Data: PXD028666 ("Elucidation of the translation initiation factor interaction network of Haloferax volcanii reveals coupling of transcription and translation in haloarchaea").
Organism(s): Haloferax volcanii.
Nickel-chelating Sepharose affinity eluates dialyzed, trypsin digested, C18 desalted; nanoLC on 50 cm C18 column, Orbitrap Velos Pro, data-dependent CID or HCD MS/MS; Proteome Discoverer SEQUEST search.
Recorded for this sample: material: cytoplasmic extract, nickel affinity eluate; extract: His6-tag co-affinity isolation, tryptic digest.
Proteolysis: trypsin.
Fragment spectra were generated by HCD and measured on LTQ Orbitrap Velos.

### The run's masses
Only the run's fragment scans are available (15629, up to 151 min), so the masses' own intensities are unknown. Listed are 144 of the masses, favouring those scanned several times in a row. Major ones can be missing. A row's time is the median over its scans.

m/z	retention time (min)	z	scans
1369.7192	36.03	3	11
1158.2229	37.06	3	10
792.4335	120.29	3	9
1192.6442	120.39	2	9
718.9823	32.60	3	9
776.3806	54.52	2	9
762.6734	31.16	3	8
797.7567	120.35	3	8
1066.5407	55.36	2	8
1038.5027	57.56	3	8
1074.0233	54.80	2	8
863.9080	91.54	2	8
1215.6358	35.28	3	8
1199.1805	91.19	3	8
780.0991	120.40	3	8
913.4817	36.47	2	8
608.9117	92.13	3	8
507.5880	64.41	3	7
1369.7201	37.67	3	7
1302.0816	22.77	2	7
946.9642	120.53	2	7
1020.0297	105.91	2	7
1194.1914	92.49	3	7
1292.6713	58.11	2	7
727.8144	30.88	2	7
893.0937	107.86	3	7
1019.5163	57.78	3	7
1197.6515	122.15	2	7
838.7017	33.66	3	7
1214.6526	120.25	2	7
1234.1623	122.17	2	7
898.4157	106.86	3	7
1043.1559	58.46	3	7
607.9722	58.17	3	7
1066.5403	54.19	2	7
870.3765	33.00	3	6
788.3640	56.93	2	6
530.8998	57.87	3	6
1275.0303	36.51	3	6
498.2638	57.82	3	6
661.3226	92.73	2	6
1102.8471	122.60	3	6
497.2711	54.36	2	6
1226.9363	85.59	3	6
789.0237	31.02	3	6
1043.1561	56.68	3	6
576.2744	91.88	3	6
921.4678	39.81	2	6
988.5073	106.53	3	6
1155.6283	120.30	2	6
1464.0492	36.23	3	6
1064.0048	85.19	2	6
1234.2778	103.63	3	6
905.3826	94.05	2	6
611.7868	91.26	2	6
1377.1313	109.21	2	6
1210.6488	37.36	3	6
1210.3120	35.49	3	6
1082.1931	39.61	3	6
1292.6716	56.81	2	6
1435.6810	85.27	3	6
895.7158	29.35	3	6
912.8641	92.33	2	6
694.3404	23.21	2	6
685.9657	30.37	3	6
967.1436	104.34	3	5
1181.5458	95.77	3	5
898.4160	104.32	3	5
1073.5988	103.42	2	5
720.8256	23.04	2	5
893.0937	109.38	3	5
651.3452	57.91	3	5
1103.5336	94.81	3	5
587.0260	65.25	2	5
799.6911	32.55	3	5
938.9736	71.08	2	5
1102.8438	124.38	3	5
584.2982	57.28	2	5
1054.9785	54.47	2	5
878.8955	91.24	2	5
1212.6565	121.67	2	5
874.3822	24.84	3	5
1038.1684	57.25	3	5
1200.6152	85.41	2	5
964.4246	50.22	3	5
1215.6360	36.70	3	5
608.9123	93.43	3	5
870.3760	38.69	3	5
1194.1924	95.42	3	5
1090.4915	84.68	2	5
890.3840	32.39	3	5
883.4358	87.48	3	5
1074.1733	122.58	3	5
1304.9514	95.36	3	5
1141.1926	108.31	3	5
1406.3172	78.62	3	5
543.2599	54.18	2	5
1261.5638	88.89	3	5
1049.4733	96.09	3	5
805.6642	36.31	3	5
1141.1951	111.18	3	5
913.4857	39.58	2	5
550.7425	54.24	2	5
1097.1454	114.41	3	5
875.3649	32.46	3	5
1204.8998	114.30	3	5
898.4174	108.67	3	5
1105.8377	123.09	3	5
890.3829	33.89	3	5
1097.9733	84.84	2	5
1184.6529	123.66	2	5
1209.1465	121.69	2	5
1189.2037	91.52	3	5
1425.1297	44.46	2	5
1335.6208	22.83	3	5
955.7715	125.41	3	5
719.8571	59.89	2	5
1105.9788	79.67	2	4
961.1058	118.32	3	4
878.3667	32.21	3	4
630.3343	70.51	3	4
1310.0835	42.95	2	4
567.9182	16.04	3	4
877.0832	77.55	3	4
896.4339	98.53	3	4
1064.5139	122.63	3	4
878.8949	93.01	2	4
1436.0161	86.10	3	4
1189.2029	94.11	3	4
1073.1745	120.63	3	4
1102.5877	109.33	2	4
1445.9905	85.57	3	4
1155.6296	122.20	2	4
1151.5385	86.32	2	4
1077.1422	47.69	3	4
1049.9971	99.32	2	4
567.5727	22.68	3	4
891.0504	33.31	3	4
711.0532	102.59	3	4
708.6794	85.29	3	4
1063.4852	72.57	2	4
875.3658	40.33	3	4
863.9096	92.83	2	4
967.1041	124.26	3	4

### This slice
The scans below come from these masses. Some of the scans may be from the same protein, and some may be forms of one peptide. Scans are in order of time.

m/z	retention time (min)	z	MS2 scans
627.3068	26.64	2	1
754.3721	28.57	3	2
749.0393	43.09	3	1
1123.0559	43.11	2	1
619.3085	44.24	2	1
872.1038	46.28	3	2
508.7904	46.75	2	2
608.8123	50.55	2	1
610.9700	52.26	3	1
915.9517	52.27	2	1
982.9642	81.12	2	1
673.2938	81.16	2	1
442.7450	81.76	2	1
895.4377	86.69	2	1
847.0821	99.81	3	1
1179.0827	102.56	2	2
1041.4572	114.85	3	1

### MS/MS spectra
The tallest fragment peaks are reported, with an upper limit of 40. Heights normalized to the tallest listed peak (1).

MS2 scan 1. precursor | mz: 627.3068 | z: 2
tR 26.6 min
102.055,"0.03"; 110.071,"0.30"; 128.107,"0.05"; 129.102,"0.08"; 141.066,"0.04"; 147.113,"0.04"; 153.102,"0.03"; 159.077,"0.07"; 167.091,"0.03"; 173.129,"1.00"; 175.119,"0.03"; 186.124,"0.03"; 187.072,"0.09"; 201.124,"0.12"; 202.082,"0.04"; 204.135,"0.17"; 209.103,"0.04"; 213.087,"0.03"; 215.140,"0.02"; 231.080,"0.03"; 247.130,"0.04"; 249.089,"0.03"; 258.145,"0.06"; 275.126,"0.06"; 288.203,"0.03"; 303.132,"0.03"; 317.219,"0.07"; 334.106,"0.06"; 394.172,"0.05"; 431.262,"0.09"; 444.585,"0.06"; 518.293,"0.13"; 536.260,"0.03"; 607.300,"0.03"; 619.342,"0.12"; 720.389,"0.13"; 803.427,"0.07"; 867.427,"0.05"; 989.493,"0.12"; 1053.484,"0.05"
Putative peptide: SIGEM[Oxidation]TTSNLGK (99%)
Peak labels: 102.055 [immonium E], 129.102 [y1-H2O], 147.113 [y1], 159.077 [GE-CO internal], 173.129 [a2], 186.124 [y2-H2O], 187.072 [GE internal], 201.124 [b2], 202.082 [SN internal], 204.135 [y2], 231.080 [M[Oxidation]T-H2O internal], 249.089 [M[Oxidation]T internal], 258.145 [b3], 303.132 [TSN internal], 317.219 [y3], 334.106 [GEM[Oxidation] internal], 431.262 [y4], 518.293 [y5], 619.342 [y6], 720.389 [y7], 803.427 [y8-CH4SO], 867.427 [y8], 989.493 [y10-CH4SO], 1053.484 [y10]

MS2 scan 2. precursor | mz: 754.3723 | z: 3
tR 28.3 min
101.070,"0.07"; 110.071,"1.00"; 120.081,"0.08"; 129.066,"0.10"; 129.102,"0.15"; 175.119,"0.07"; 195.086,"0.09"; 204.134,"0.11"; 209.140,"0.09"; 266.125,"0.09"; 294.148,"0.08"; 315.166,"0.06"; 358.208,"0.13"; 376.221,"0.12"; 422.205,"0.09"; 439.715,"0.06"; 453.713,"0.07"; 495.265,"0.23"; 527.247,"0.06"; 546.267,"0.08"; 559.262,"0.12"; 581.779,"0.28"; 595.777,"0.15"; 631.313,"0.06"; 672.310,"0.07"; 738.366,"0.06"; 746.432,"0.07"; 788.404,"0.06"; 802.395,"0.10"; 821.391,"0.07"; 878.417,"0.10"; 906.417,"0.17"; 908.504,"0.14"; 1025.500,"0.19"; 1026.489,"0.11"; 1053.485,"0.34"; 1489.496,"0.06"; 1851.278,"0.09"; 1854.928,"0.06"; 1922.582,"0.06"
Putative peptide: AGNN[Deamidated]GTRPHFHVSNLVHGAM[Oxidation]K (70%); or AGN[Deamidated]NGTRPHFHVSNLVHGAM[Oxidation]K (15%)
Peak labels under the best match: 101.070 [a2], 110.071 [immonium H], 120.081 [immonium F], 129.066 [b2], 129.102 [y1-H2O], 195.086 [HG internal], 266.125 [HGA internal], 294.148 [y2], 315.166 [SNL internal], 358.208 [y4-CH4SO], 422.205 [y4], 453.713 [b9^2+], 495.265 [y5-CH4SO], 527.247 [b10^2+], 559.262 [y5], 595.777 [b11^2+], 672.310 [b7], 738.366 [y13-NH3^2+], 802.395 [b15^2+], 906.417 [b9], 1053.485 [b10]

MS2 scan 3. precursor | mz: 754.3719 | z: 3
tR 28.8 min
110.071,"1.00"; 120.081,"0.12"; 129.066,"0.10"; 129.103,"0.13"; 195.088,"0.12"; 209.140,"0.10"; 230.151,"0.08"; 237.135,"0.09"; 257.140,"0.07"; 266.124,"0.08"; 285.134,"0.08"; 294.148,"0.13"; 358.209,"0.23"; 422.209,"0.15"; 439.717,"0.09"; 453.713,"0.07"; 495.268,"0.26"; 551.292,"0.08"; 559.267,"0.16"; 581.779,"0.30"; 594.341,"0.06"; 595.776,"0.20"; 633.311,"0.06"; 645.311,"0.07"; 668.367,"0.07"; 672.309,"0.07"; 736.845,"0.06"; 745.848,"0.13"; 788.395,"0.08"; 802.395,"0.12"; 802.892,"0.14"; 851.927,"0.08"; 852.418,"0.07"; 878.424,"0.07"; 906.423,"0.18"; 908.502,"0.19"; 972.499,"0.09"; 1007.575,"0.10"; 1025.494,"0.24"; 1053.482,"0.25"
Putative peptide: AGNN[Deamidated]GTRPHFHVSNLVHGAM[Oxidation]K (75%); or AGN[Deamidated]NGTRPHFHVSNLVHGAM[Oxidation]K (20%)
Peak labels under the best match: 110.071 [immonium H], 120.081 [immonium F], 129.066 [b2], 129.103 [y1-H2O], 195.088 [HG internal], 209.140 [HV-CO internal], 230.151 [y2-CH4SO], 237.135 [HV internal], 257.140 [HF-CO internal], 266.124 [HGA internal], 285.134 [HF internal], 294.148 [y2], 358.209 [y4-CH4SO], 422.209 [y4], 453.713 [b9^2+], 495.268 [y5-CH4SO], 559.267 [y5], 594.341 [y6-CH4SO], 595.776 [b11^2+], 645.311 [b12^2+], 672.309 [b7], 736.845 [b14-H2O^2+], 745.848 [b14^2+], 802.395 [b15^2+], 802.892 [b15^2+ 13C], 851.927 [b16^2+], 878.424 [a9], 906.423 [b9], 908.502 [y9-CH4SO], 972.499 [y9], 1025.494 [a10], 1053.482 [b10]

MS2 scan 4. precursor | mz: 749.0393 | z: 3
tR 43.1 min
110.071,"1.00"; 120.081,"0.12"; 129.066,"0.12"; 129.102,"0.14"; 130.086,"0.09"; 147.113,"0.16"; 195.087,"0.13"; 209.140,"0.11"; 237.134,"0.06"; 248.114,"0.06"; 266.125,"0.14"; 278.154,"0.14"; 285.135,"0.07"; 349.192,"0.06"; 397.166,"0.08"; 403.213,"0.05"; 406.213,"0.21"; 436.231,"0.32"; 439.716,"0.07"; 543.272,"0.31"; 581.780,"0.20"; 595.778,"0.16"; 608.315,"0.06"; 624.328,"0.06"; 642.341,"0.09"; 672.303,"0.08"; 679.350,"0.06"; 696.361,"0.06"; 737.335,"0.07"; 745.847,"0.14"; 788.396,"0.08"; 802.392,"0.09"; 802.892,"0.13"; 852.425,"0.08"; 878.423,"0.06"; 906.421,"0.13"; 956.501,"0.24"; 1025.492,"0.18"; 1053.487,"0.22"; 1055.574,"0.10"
Putative peptide: AGNN[Deamidated]GTRPHFHVSNLVHGAMK (75%); or AGN[Deamidated]NGTRPHFHVSNLVHGAMK (20%)
Peak labels under the best match: 110.071 [immonium H], 120.081 [immonium F], 129.066 [b2], 129.102 [y1-H2O], 130.086 [y1-NH3], 147.113 [y1], 195.087 [HG internal], 209.140 [HV-CO internal], 237.134 [HV internal], 266.125 [HGA internal], 278.154 [y2], 285.135 [HF internal], 349.192 [y3], 397.166 [HGAM internal], 406.213 [y4], 543.272 [y5], 595.778 [b11^2+], 642.341 [y6], 672.303 [b7], 737.335 [b14-NH3^2+], 745.847 [b14^2+], 802.392 [b15^2+], 802.892 [b15^2+ 13C], 878.423 [a9], 906.421 [b9], 956.501 [y9], 1025.492 [a10], 1053.487 [b10], 1055.574 [y10]

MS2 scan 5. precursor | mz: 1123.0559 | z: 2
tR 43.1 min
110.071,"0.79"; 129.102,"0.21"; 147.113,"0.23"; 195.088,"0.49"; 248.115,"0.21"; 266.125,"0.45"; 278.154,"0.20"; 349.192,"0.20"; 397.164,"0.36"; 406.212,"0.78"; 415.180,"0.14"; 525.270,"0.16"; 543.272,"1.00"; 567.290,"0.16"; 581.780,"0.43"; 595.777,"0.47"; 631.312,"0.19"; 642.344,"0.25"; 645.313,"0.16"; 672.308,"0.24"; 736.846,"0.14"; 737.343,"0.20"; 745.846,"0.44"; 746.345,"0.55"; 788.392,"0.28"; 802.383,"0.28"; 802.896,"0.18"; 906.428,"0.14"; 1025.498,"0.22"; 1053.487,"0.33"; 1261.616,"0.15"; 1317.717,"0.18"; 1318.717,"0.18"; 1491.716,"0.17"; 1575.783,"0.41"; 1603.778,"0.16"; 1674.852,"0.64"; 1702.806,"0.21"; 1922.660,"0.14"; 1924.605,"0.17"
Putative peptide: AGNN[Deamidated]GTRPHFHVSNLVHGAMK (70%); or AGN[Deamidated]NGTRPHFHVSNLVHGAMK (25%)
Peak labels under the best match: 110.071 [immonium H], 129.102 [y1-H2O], 147.113 [y1], 195.088 [HG internal], 266.125 [HGA internal], 278.154 [y2], 349.192 [y3], 397.164 [HGAM internal], 406.212 [y4], 543.272 [y5], 595.777 [b11^2+], 642.344 [y6], 645.313 [b12^2+], 672.308 [b7], 736.846 [b14-H2O^2+], 737.343 [b14-NH3^2+], 745.846 [b14^2+], 746.345 [b14^2+ 13C], 802.383 [b15^2+], 906.428 [b9], 1025.498 [a10], 1053.487 [b10], 1575.783 [a15], 1603.778 [b15]

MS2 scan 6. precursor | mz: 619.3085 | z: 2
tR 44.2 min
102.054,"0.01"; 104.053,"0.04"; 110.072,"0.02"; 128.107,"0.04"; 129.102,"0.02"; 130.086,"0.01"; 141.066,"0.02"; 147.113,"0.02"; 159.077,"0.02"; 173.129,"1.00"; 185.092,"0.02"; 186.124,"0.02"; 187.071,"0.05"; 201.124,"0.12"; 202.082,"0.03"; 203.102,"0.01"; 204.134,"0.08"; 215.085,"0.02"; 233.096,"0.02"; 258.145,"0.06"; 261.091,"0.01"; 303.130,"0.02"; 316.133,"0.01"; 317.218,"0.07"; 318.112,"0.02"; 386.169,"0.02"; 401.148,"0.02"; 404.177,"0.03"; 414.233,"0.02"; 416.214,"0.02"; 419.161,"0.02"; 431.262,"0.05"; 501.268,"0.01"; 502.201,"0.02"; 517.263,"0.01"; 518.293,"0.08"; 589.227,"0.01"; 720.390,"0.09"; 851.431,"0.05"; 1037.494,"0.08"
Relative to scan 1, the neutral mass is about 16.00 Da lighter. Shared peaks include scan 1's b2, b3, y1, y2, y3, y4, y5 and y7. Moved by the same mass: that scan's y8 to 851.431, y10 to 1037.494.
Putative peptide: SIGEMTTSNLGK (99%)
Peak labels: 102.054 [immonium E], 104.053 [immonium M], 129.102 [y1-H2O], 130.086 [y1-NH3], 147.113 [y1], 159.077 [GE-CO internal], 173.129 [a2], 185.092 [TT-H2O internal], 186.124 [y2-H2O], 187.071 [GE internal], 201.124 [b2], 202.082 [SN internal], 203.102 [TT internal], 204.134 [y2], 215.085 [MT-H2O internal], 233.096 [MT internal], 258.145 [b3], 261.091 [EM internal], 303.130 [TSN internal], 317.218 [y3], 318.112 [GEM internal], 404.177 [TTSN internal], 414.233 [y4-NH3], 416.214 [TSNL internal], 419.161 [GEMT internal], 431.262 [y4], 501.268 [y5-NH3], 518.293 [y5], 720.390 [y7], 851.431 [y8], 1037.494 [y10]

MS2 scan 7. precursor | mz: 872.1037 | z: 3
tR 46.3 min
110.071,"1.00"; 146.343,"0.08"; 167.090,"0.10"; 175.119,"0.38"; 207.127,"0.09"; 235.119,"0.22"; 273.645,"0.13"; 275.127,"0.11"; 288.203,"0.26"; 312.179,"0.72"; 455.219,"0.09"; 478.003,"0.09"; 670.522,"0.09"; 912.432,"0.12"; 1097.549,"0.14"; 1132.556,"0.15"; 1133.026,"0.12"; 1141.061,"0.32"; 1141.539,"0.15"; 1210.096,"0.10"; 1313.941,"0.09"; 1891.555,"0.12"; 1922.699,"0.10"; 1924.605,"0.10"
Putative peptide: VPHSSGLLNEQVRPETELGSGDHR (60%)
Peak labels: 110.071 [immonium H], 175.119 [y1], 235.119 [PH internal], 312.179 [y2], 912.432 [y16^2+], 1097.549 [y20^2+], 1132.556 [y21-NH3^2+], 1141.061 [y21^2+]

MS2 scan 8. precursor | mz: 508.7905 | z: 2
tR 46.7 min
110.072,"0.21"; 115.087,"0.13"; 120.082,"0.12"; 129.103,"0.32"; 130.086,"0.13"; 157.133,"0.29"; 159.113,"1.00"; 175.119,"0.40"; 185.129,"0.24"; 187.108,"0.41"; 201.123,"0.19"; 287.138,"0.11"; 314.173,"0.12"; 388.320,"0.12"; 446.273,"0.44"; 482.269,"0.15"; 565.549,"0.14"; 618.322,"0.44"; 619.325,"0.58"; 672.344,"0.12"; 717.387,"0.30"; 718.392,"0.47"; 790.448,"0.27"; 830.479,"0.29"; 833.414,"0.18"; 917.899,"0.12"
Putative peptide: SVLVGDVATR (99%)
Peak labels: 159.113 [a2], 175.119 [y1], 187.108 [b2], 446.273 [y4], 618.322 [y6], 717.387 [y7], 830.479 [y8]

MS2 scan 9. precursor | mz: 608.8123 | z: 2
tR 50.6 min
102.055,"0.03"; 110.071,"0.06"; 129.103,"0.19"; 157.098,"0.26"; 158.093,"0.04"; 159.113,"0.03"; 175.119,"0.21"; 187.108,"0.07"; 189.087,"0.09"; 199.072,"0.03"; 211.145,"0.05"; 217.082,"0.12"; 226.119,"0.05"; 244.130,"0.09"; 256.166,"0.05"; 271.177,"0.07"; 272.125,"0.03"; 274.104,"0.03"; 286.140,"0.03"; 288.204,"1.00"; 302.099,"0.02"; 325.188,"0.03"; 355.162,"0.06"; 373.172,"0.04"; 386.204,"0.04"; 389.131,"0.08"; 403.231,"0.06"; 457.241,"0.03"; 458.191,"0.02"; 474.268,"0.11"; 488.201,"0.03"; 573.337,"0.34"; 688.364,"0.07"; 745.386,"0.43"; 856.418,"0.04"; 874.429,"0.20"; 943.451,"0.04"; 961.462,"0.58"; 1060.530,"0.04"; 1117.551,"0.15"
Putative peptide: VGVSEGDVADLR (99%)
Peak labels: 102.055 [immonium E], 129.103 [a2], 157.098 [b2], 158.093 [y1-NH3], 159.113 [VS-CO internal], 175.119 [y1], 187.108 [VS internal], 189.087 [SE-CO internal], 199.072 [SE-H2O internal], 217.082 [SE internal], 226.119 [GVS-H2O internal], 244.130 [GVS internal], 256.166 [b3], 271.177 [y2-NH3], 272.125 [GDV internal], 274.104 [SEG internal], 286.140 [DVA internal], 288.204 [y2], 302.099 [EGD internal], 325.188 [b4-H2O], 373.172 [GVSE internal], 386.204 [y3-NH3], 389.131 [SEGD internal], 403.231 [y3], 457.241 [y4-NH3], 474.268 [y4], 573.337 [y5], 688.364 [y6], 745.386 [y7], 856.418 [y8-H2O], 874.429 [y8], 943.451 [y9-H2O], 961.462 [y9], 1060.530 [y10], 1117.551 [y11]

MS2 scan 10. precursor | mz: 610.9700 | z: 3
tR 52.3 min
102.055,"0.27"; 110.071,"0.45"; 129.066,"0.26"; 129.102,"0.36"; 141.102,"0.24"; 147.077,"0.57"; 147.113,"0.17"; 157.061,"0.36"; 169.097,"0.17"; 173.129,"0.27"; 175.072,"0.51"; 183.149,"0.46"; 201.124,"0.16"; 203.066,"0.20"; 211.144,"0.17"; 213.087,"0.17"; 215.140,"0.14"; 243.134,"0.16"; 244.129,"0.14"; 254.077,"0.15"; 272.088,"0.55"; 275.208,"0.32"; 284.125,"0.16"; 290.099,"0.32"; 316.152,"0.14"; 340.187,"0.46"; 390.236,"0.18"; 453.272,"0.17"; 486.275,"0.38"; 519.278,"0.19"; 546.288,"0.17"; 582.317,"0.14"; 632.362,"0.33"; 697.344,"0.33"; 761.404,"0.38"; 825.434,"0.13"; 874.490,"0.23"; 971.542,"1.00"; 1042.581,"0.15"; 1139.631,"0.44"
Putative peptide: SSDSSIDPAPIELEDKK (99%)
Peak labels: 102.055 [immonium E], 129.102 [y1-H2O], 141.102 [PA-CO internal], 147.077 [a2], 147.113 [y1], 157.061 [b2-H2O], 169.097 [PA internal], 173.129 [SI-CO internal], 175.072 [b2], 183.149 [PI-CO internal], 201.124 [SI internal], 203.066 [SD internal], 211.144 [PI internal], 213.087 [DP internal], 215.140 [IE-CO internal], 243.134 [IE internal], 244.129 [DK internal], 272.088 [b3-H2O], 275.208 [y2], 284.125 [DPA internal], 290.099 [b3], 316.152 [SID internal], 340.187 [PIE internal], 390.236 [y3], 453.272 [PIEL internal], 486.275 [y8^2+], 519.278 [y4], 582.317 [PIELE internal], 632.362 [y5], 697.344 [PIELED internal], 761.404 [y6], 874.490 [y7], 971.542 [y8], 1042.581 [y9], 1139.631 [y10]

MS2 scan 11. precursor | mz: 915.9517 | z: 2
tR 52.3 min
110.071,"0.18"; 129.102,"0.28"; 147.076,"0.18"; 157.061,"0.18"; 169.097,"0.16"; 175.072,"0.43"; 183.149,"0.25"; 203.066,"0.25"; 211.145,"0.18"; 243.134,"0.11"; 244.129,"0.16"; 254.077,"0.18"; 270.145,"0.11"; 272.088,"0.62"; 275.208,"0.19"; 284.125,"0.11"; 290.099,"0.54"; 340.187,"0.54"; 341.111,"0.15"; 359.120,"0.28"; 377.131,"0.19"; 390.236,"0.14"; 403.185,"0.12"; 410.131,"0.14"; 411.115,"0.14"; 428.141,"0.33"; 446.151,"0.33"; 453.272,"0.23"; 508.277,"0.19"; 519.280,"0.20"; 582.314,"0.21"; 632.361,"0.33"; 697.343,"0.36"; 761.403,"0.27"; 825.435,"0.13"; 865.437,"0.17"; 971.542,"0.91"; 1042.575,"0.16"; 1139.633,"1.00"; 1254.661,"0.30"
The same neutral mass as scan 10, at another charge and at about the same time. The peaks in common include scan 10's y2, y3, y4, y5, y6, y8, y9 and y10.
Putative peptide: SSDSSIDPAPIELEDKK (99%)
Peak labels: 129.102 [y1-H2O], 147.076 [a2], 157.061 [b2-H2O], 169.097 [PA internal], 175.072 [b2], 183.149 [PI-CO internal], 203.066 [SD internal], 211.145 [PI internal], 243.134 [IE internal], 244.129 [DK internal], 272.088 [b3-H2O], 275.208 [y2], 284.125 [DPA internal], 290.099 [b3], 340.187 [PIE internal], 359.120 [b4-H2O], 377.131 [b4], 390.236 [y3], 403.185 [DSSI internal], 446.151 [b5-H2O], 453.272 [PIEL internal], 508.277 [PAPIE internal], 519.280 [y4], 582.314 [PIELE internal], 632.361 [y5], 697.343 [PIELED internal], 761.403 [y6], 971.542 [y8], 1042.575 [y9], 1139.633 [y10], 1254.661 [y11]

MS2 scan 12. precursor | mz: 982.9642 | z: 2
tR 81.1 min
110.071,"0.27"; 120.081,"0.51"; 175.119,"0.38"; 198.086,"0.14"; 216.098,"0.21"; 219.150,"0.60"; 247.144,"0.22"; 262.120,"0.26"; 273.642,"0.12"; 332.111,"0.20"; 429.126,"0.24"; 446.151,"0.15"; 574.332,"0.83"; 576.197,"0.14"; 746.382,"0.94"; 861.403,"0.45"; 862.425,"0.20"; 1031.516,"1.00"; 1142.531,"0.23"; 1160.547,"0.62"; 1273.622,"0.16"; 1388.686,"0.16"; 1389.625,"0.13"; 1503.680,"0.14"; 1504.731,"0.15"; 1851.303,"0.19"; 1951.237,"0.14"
Putative peptide: VFNTDDLEGIDGDTQAVR (99%)
Peak labels: 120.081 [immonium F], 175.119 [y1], 198.086 [NT-H2O internal], 216.098 [NT internal], 219.150 [a2], 247.144 [b2], 262.120 [FN internal], 332.111 [TDD internal], 446.151 [NTDD internal], 574.332 [y5], 746.382 [y7], 861.403 [y8], 1031.516 [y10], 1142.531 [y11-H2O], 1160.547 [y11], 1273.622 [y12], 1388.686 [y13], 1503.680 [y14]

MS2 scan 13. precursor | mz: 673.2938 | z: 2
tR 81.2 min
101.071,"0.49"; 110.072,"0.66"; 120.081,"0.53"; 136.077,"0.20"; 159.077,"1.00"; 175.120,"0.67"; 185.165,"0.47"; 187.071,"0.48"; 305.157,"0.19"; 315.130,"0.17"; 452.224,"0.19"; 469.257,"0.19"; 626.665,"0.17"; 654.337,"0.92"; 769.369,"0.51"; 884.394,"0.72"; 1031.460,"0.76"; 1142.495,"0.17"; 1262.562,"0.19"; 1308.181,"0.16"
Putative peptide: DAQFDDGQFFR (99%)
Peak labels: 101.071 [immonium Q], 120.081 [immonium F], 159.077 [a2], 175.120 [y1], 187.071 [b2], 315.130 [b3], 469.257 [y3], 654.337 [y5], 769.369 [y6], 884.394 [y7], 1031.460 [y8], 1142.495 [y9-NH3]

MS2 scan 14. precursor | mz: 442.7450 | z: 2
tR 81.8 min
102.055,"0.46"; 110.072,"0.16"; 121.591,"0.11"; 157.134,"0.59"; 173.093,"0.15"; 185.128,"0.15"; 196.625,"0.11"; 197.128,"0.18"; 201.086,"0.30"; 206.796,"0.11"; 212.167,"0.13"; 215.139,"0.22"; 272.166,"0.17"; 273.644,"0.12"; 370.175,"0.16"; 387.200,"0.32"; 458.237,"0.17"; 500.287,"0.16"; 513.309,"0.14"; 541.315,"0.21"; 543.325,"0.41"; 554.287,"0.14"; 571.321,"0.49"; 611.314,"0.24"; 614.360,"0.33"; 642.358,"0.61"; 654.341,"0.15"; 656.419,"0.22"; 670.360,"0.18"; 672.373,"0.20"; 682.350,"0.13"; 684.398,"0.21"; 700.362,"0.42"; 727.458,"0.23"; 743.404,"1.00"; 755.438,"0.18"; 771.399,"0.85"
Putative peptide: LAAEREPV (98%)
Peak labels: 102.055 [immonium E], 157.134 [a2], 185.128 [b2], 197.128 [y2-H2O], 215.139 [y2], 500.287 [y4], 541.315 [b5], 611.314 [y5-H2O], 682.350 [y6-H2O], 700.362 [y6], 771.399 [y7]

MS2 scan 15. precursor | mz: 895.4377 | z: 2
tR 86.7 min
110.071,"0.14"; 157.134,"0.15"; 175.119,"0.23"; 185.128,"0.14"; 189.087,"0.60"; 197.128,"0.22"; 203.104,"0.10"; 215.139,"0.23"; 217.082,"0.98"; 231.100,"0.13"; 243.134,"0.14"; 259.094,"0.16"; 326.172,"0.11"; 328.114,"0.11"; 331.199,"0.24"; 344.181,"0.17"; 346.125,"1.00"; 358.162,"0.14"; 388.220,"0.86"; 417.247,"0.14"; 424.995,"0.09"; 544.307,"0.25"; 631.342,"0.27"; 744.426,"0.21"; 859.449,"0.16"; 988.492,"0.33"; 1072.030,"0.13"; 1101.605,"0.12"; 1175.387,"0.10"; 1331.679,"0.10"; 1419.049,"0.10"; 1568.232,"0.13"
Putative peptide: SEEITELEDISGVGPSK (99%)
Peak labels: 189.087 [a2], 197.128 [IT-H2O internal], 203.104 [TE-CO internal], 215.139 [IT internal], 217.082 [b2], 231.100 [TE internal], 243.134 [EI internal], 259.094 [EE internal], 326.172 [EIT-H2O internal], 328.114 [b3-H2O], 331.199 [y3], 344.181 [EIT internal], 346.125 [b3], 358.162 [LED internal], 388.220 [y4], 544.307 [y6], 631.342 [y7], 744.426 [y8], 859.449 [y9], 988.492 [y10], 1331.679 [y13]

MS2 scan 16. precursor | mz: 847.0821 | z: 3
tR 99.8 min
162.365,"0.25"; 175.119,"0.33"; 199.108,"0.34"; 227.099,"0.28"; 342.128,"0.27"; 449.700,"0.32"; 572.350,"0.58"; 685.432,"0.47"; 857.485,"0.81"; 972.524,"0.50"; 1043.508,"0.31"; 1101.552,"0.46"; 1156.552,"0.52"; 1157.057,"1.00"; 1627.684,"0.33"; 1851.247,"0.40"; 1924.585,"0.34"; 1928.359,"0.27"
Putative peptide: AGVPEDEAREALEAEDGDLAAAIAR (90%)
Peak labels: 175.119 [y1], 342.128 [PED internal], 572.350 [y6], 685.432 [y7], 857.485 [y9], 972.524 [y10], 1043.508 [y20^2+], 1101.552 [y11], 1156.552 [y22^2+], 1157.057 [y22^2+ 13C]

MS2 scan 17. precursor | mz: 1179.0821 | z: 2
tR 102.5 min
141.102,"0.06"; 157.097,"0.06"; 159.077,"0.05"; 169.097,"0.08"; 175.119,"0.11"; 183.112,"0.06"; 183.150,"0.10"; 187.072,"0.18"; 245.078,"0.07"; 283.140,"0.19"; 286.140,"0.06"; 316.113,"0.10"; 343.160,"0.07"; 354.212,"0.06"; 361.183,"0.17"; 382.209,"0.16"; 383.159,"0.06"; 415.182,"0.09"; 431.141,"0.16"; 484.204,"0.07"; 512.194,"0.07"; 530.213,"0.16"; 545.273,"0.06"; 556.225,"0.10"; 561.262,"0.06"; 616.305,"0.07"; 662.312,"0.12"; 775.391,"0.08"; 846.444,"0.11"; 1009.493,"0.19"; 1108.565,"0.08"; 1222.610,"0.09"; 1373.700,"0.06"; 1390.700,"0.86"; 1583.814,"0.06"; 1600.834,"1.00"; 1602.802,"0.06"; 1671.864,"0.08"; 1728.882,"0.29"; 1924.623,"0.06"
Putative peptide: VGEEDVGAPIPANVYALTAEGER (99%)
Peak labels: 141.102 [AP-CO internal], 157.097 [b2], 159.077 [GE-CO internal], 169.097 [AP internal], 175.119 [y1], 187.072 [GE internal], 245.078 [ED internal], 283.140 [PAN internal], 286.140 [b3], 316.113 [GEE internal], 343.160 [DVGA internal], 361.183 [y3], 382.209 [PANV internal], 415.182 [b4], 431.141 [GEED internal], 512.194 [b5-H2O], 530.213 [b5], 545.273 [PANVY internal], 561.262 [y5], 616.305 [PANVYA internal], 662.312 [y6], 775.391 [y7], 1009.493 [y9], 1108.565 [y10], 1222.610 [y11], 1390.700 [y13], 1583.814 [y15-NH3], 1600.834 [y15], 1671.864 [y16], 1728.882 [y17]

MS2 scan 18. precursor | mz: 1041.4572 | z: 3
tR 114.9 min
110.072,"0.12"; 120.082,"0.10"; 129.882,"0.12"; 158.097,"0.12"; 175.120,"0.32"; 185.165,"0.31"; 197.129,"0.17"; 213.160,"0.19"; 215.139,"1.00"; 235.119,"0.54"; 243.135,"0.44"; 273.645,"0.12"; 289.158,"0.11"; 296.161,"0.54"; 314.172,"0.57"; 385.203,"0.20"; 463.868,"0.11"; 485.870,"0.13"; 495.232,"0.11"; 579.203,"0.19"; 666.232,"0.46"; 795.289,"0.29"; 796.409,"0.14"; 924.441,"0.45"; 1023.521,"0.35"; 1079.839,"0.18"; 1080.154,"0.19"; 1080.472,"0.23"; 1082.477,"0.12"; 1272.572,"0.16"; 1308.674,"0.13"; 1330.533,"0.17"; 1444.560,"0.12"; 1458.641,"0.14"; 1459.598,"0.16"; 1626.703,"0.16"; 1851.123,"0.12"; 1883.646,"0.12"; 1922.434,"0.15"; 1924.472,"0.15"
Putative peptide: no reliable match

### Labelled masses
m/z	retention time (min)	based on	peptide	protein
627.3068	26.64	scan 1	SIGEM[Oxidation]TTSNLGK	HTH domain protein (D4H0G1)
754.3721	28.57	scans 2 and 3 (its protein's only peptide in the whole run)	AGNN[Deamidated]GTRPHFHVSNLVHGAM[Oxidation]K (site uncertain)	Uncharacterized protein (D4H0C0) (rests on one peptide)
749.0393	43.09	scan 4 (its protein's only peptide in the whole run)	AGNN[Deamidated]GTRPHFHVSNLVHGAMK (site uncertain)	Uncharacterized protein (D4H0C0) (rests on one peptide)
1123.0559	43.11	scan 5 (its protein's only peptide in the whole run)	AGNN[Deamidated]GTRPHFHVSNLVHGAMK (site uncertain)	Uncharacterized protein (D4H0C0) (rests on one peptide)
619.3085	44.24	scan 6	SIGEMTTSNLGK	HTH domain protein (D4H0G1)
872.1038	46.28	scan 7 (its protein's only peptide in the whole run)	VPHSSGLLNEQVRPETELGSGDHR (uncertain)	Aldo/keto reductase (A0A8T5CQE7), if the peptide is right (rests on one peptide)
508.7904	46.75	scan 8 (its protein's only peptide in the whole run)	SVLVGDVATR	IS200-type transposase (A0A384KMK6) (rests on one peptide)
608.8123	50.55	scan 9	VGVSEGDVADLR	HTH domain protein (D4H0G1)
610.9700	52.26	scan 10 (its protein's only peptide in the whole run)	SSDSSIDPAPIELEDKK	Glycine zipper family protein (A0A8T5C5V1) (rests on one peptide)
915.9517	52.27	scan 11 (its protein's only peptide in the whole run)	SSDSSIDPAPIELEDKK	Glycine zipper family protein (A0A8T5C5V1) (rests on one peptide)
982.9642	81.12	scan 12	VFNTDDLEGIDGDTQAVR	Large ribosomal subunit protein eL32 (A0A558FWI8)
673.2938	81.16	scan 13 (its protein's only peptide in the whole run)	DAQFDDGQFFR	DUF2437 domain-containing protein (A0A558GEA2) (rests on one peptide)
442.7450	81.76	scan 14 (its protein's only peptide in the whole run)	LAAEREPV	pan2 (rests on one peptide)
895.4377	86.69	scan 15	SEEITELEDISGVGPSK	Large ribosomal subunit protein eL32 (A0A558FWI8)
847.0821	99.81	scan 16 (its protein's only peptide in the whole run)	AGVPEDEAREALEAEDGDLAAAIAR	nac (rests on one peptide)
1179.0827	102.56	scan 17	VGEEDVGAPIPANVYALTAEGER	HTH domain protein (D4H0G1)
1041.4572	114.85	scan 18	unknown	-

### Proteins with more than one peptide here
- Scans 1, 6, 9 and 17: 3 peptides of HTH domain protein (HVO_C0081, D4H0G1). These scans cover residues 30-41, 55-77 and 90-101 of its 184 residues.
- Scans 12 and 15: 2 peptides of Large ribosomal subunit protein eL32 (FQA18_18285, A0A558FWI8). These scans cover residues 2-18 and 182-199 of its 235 residues.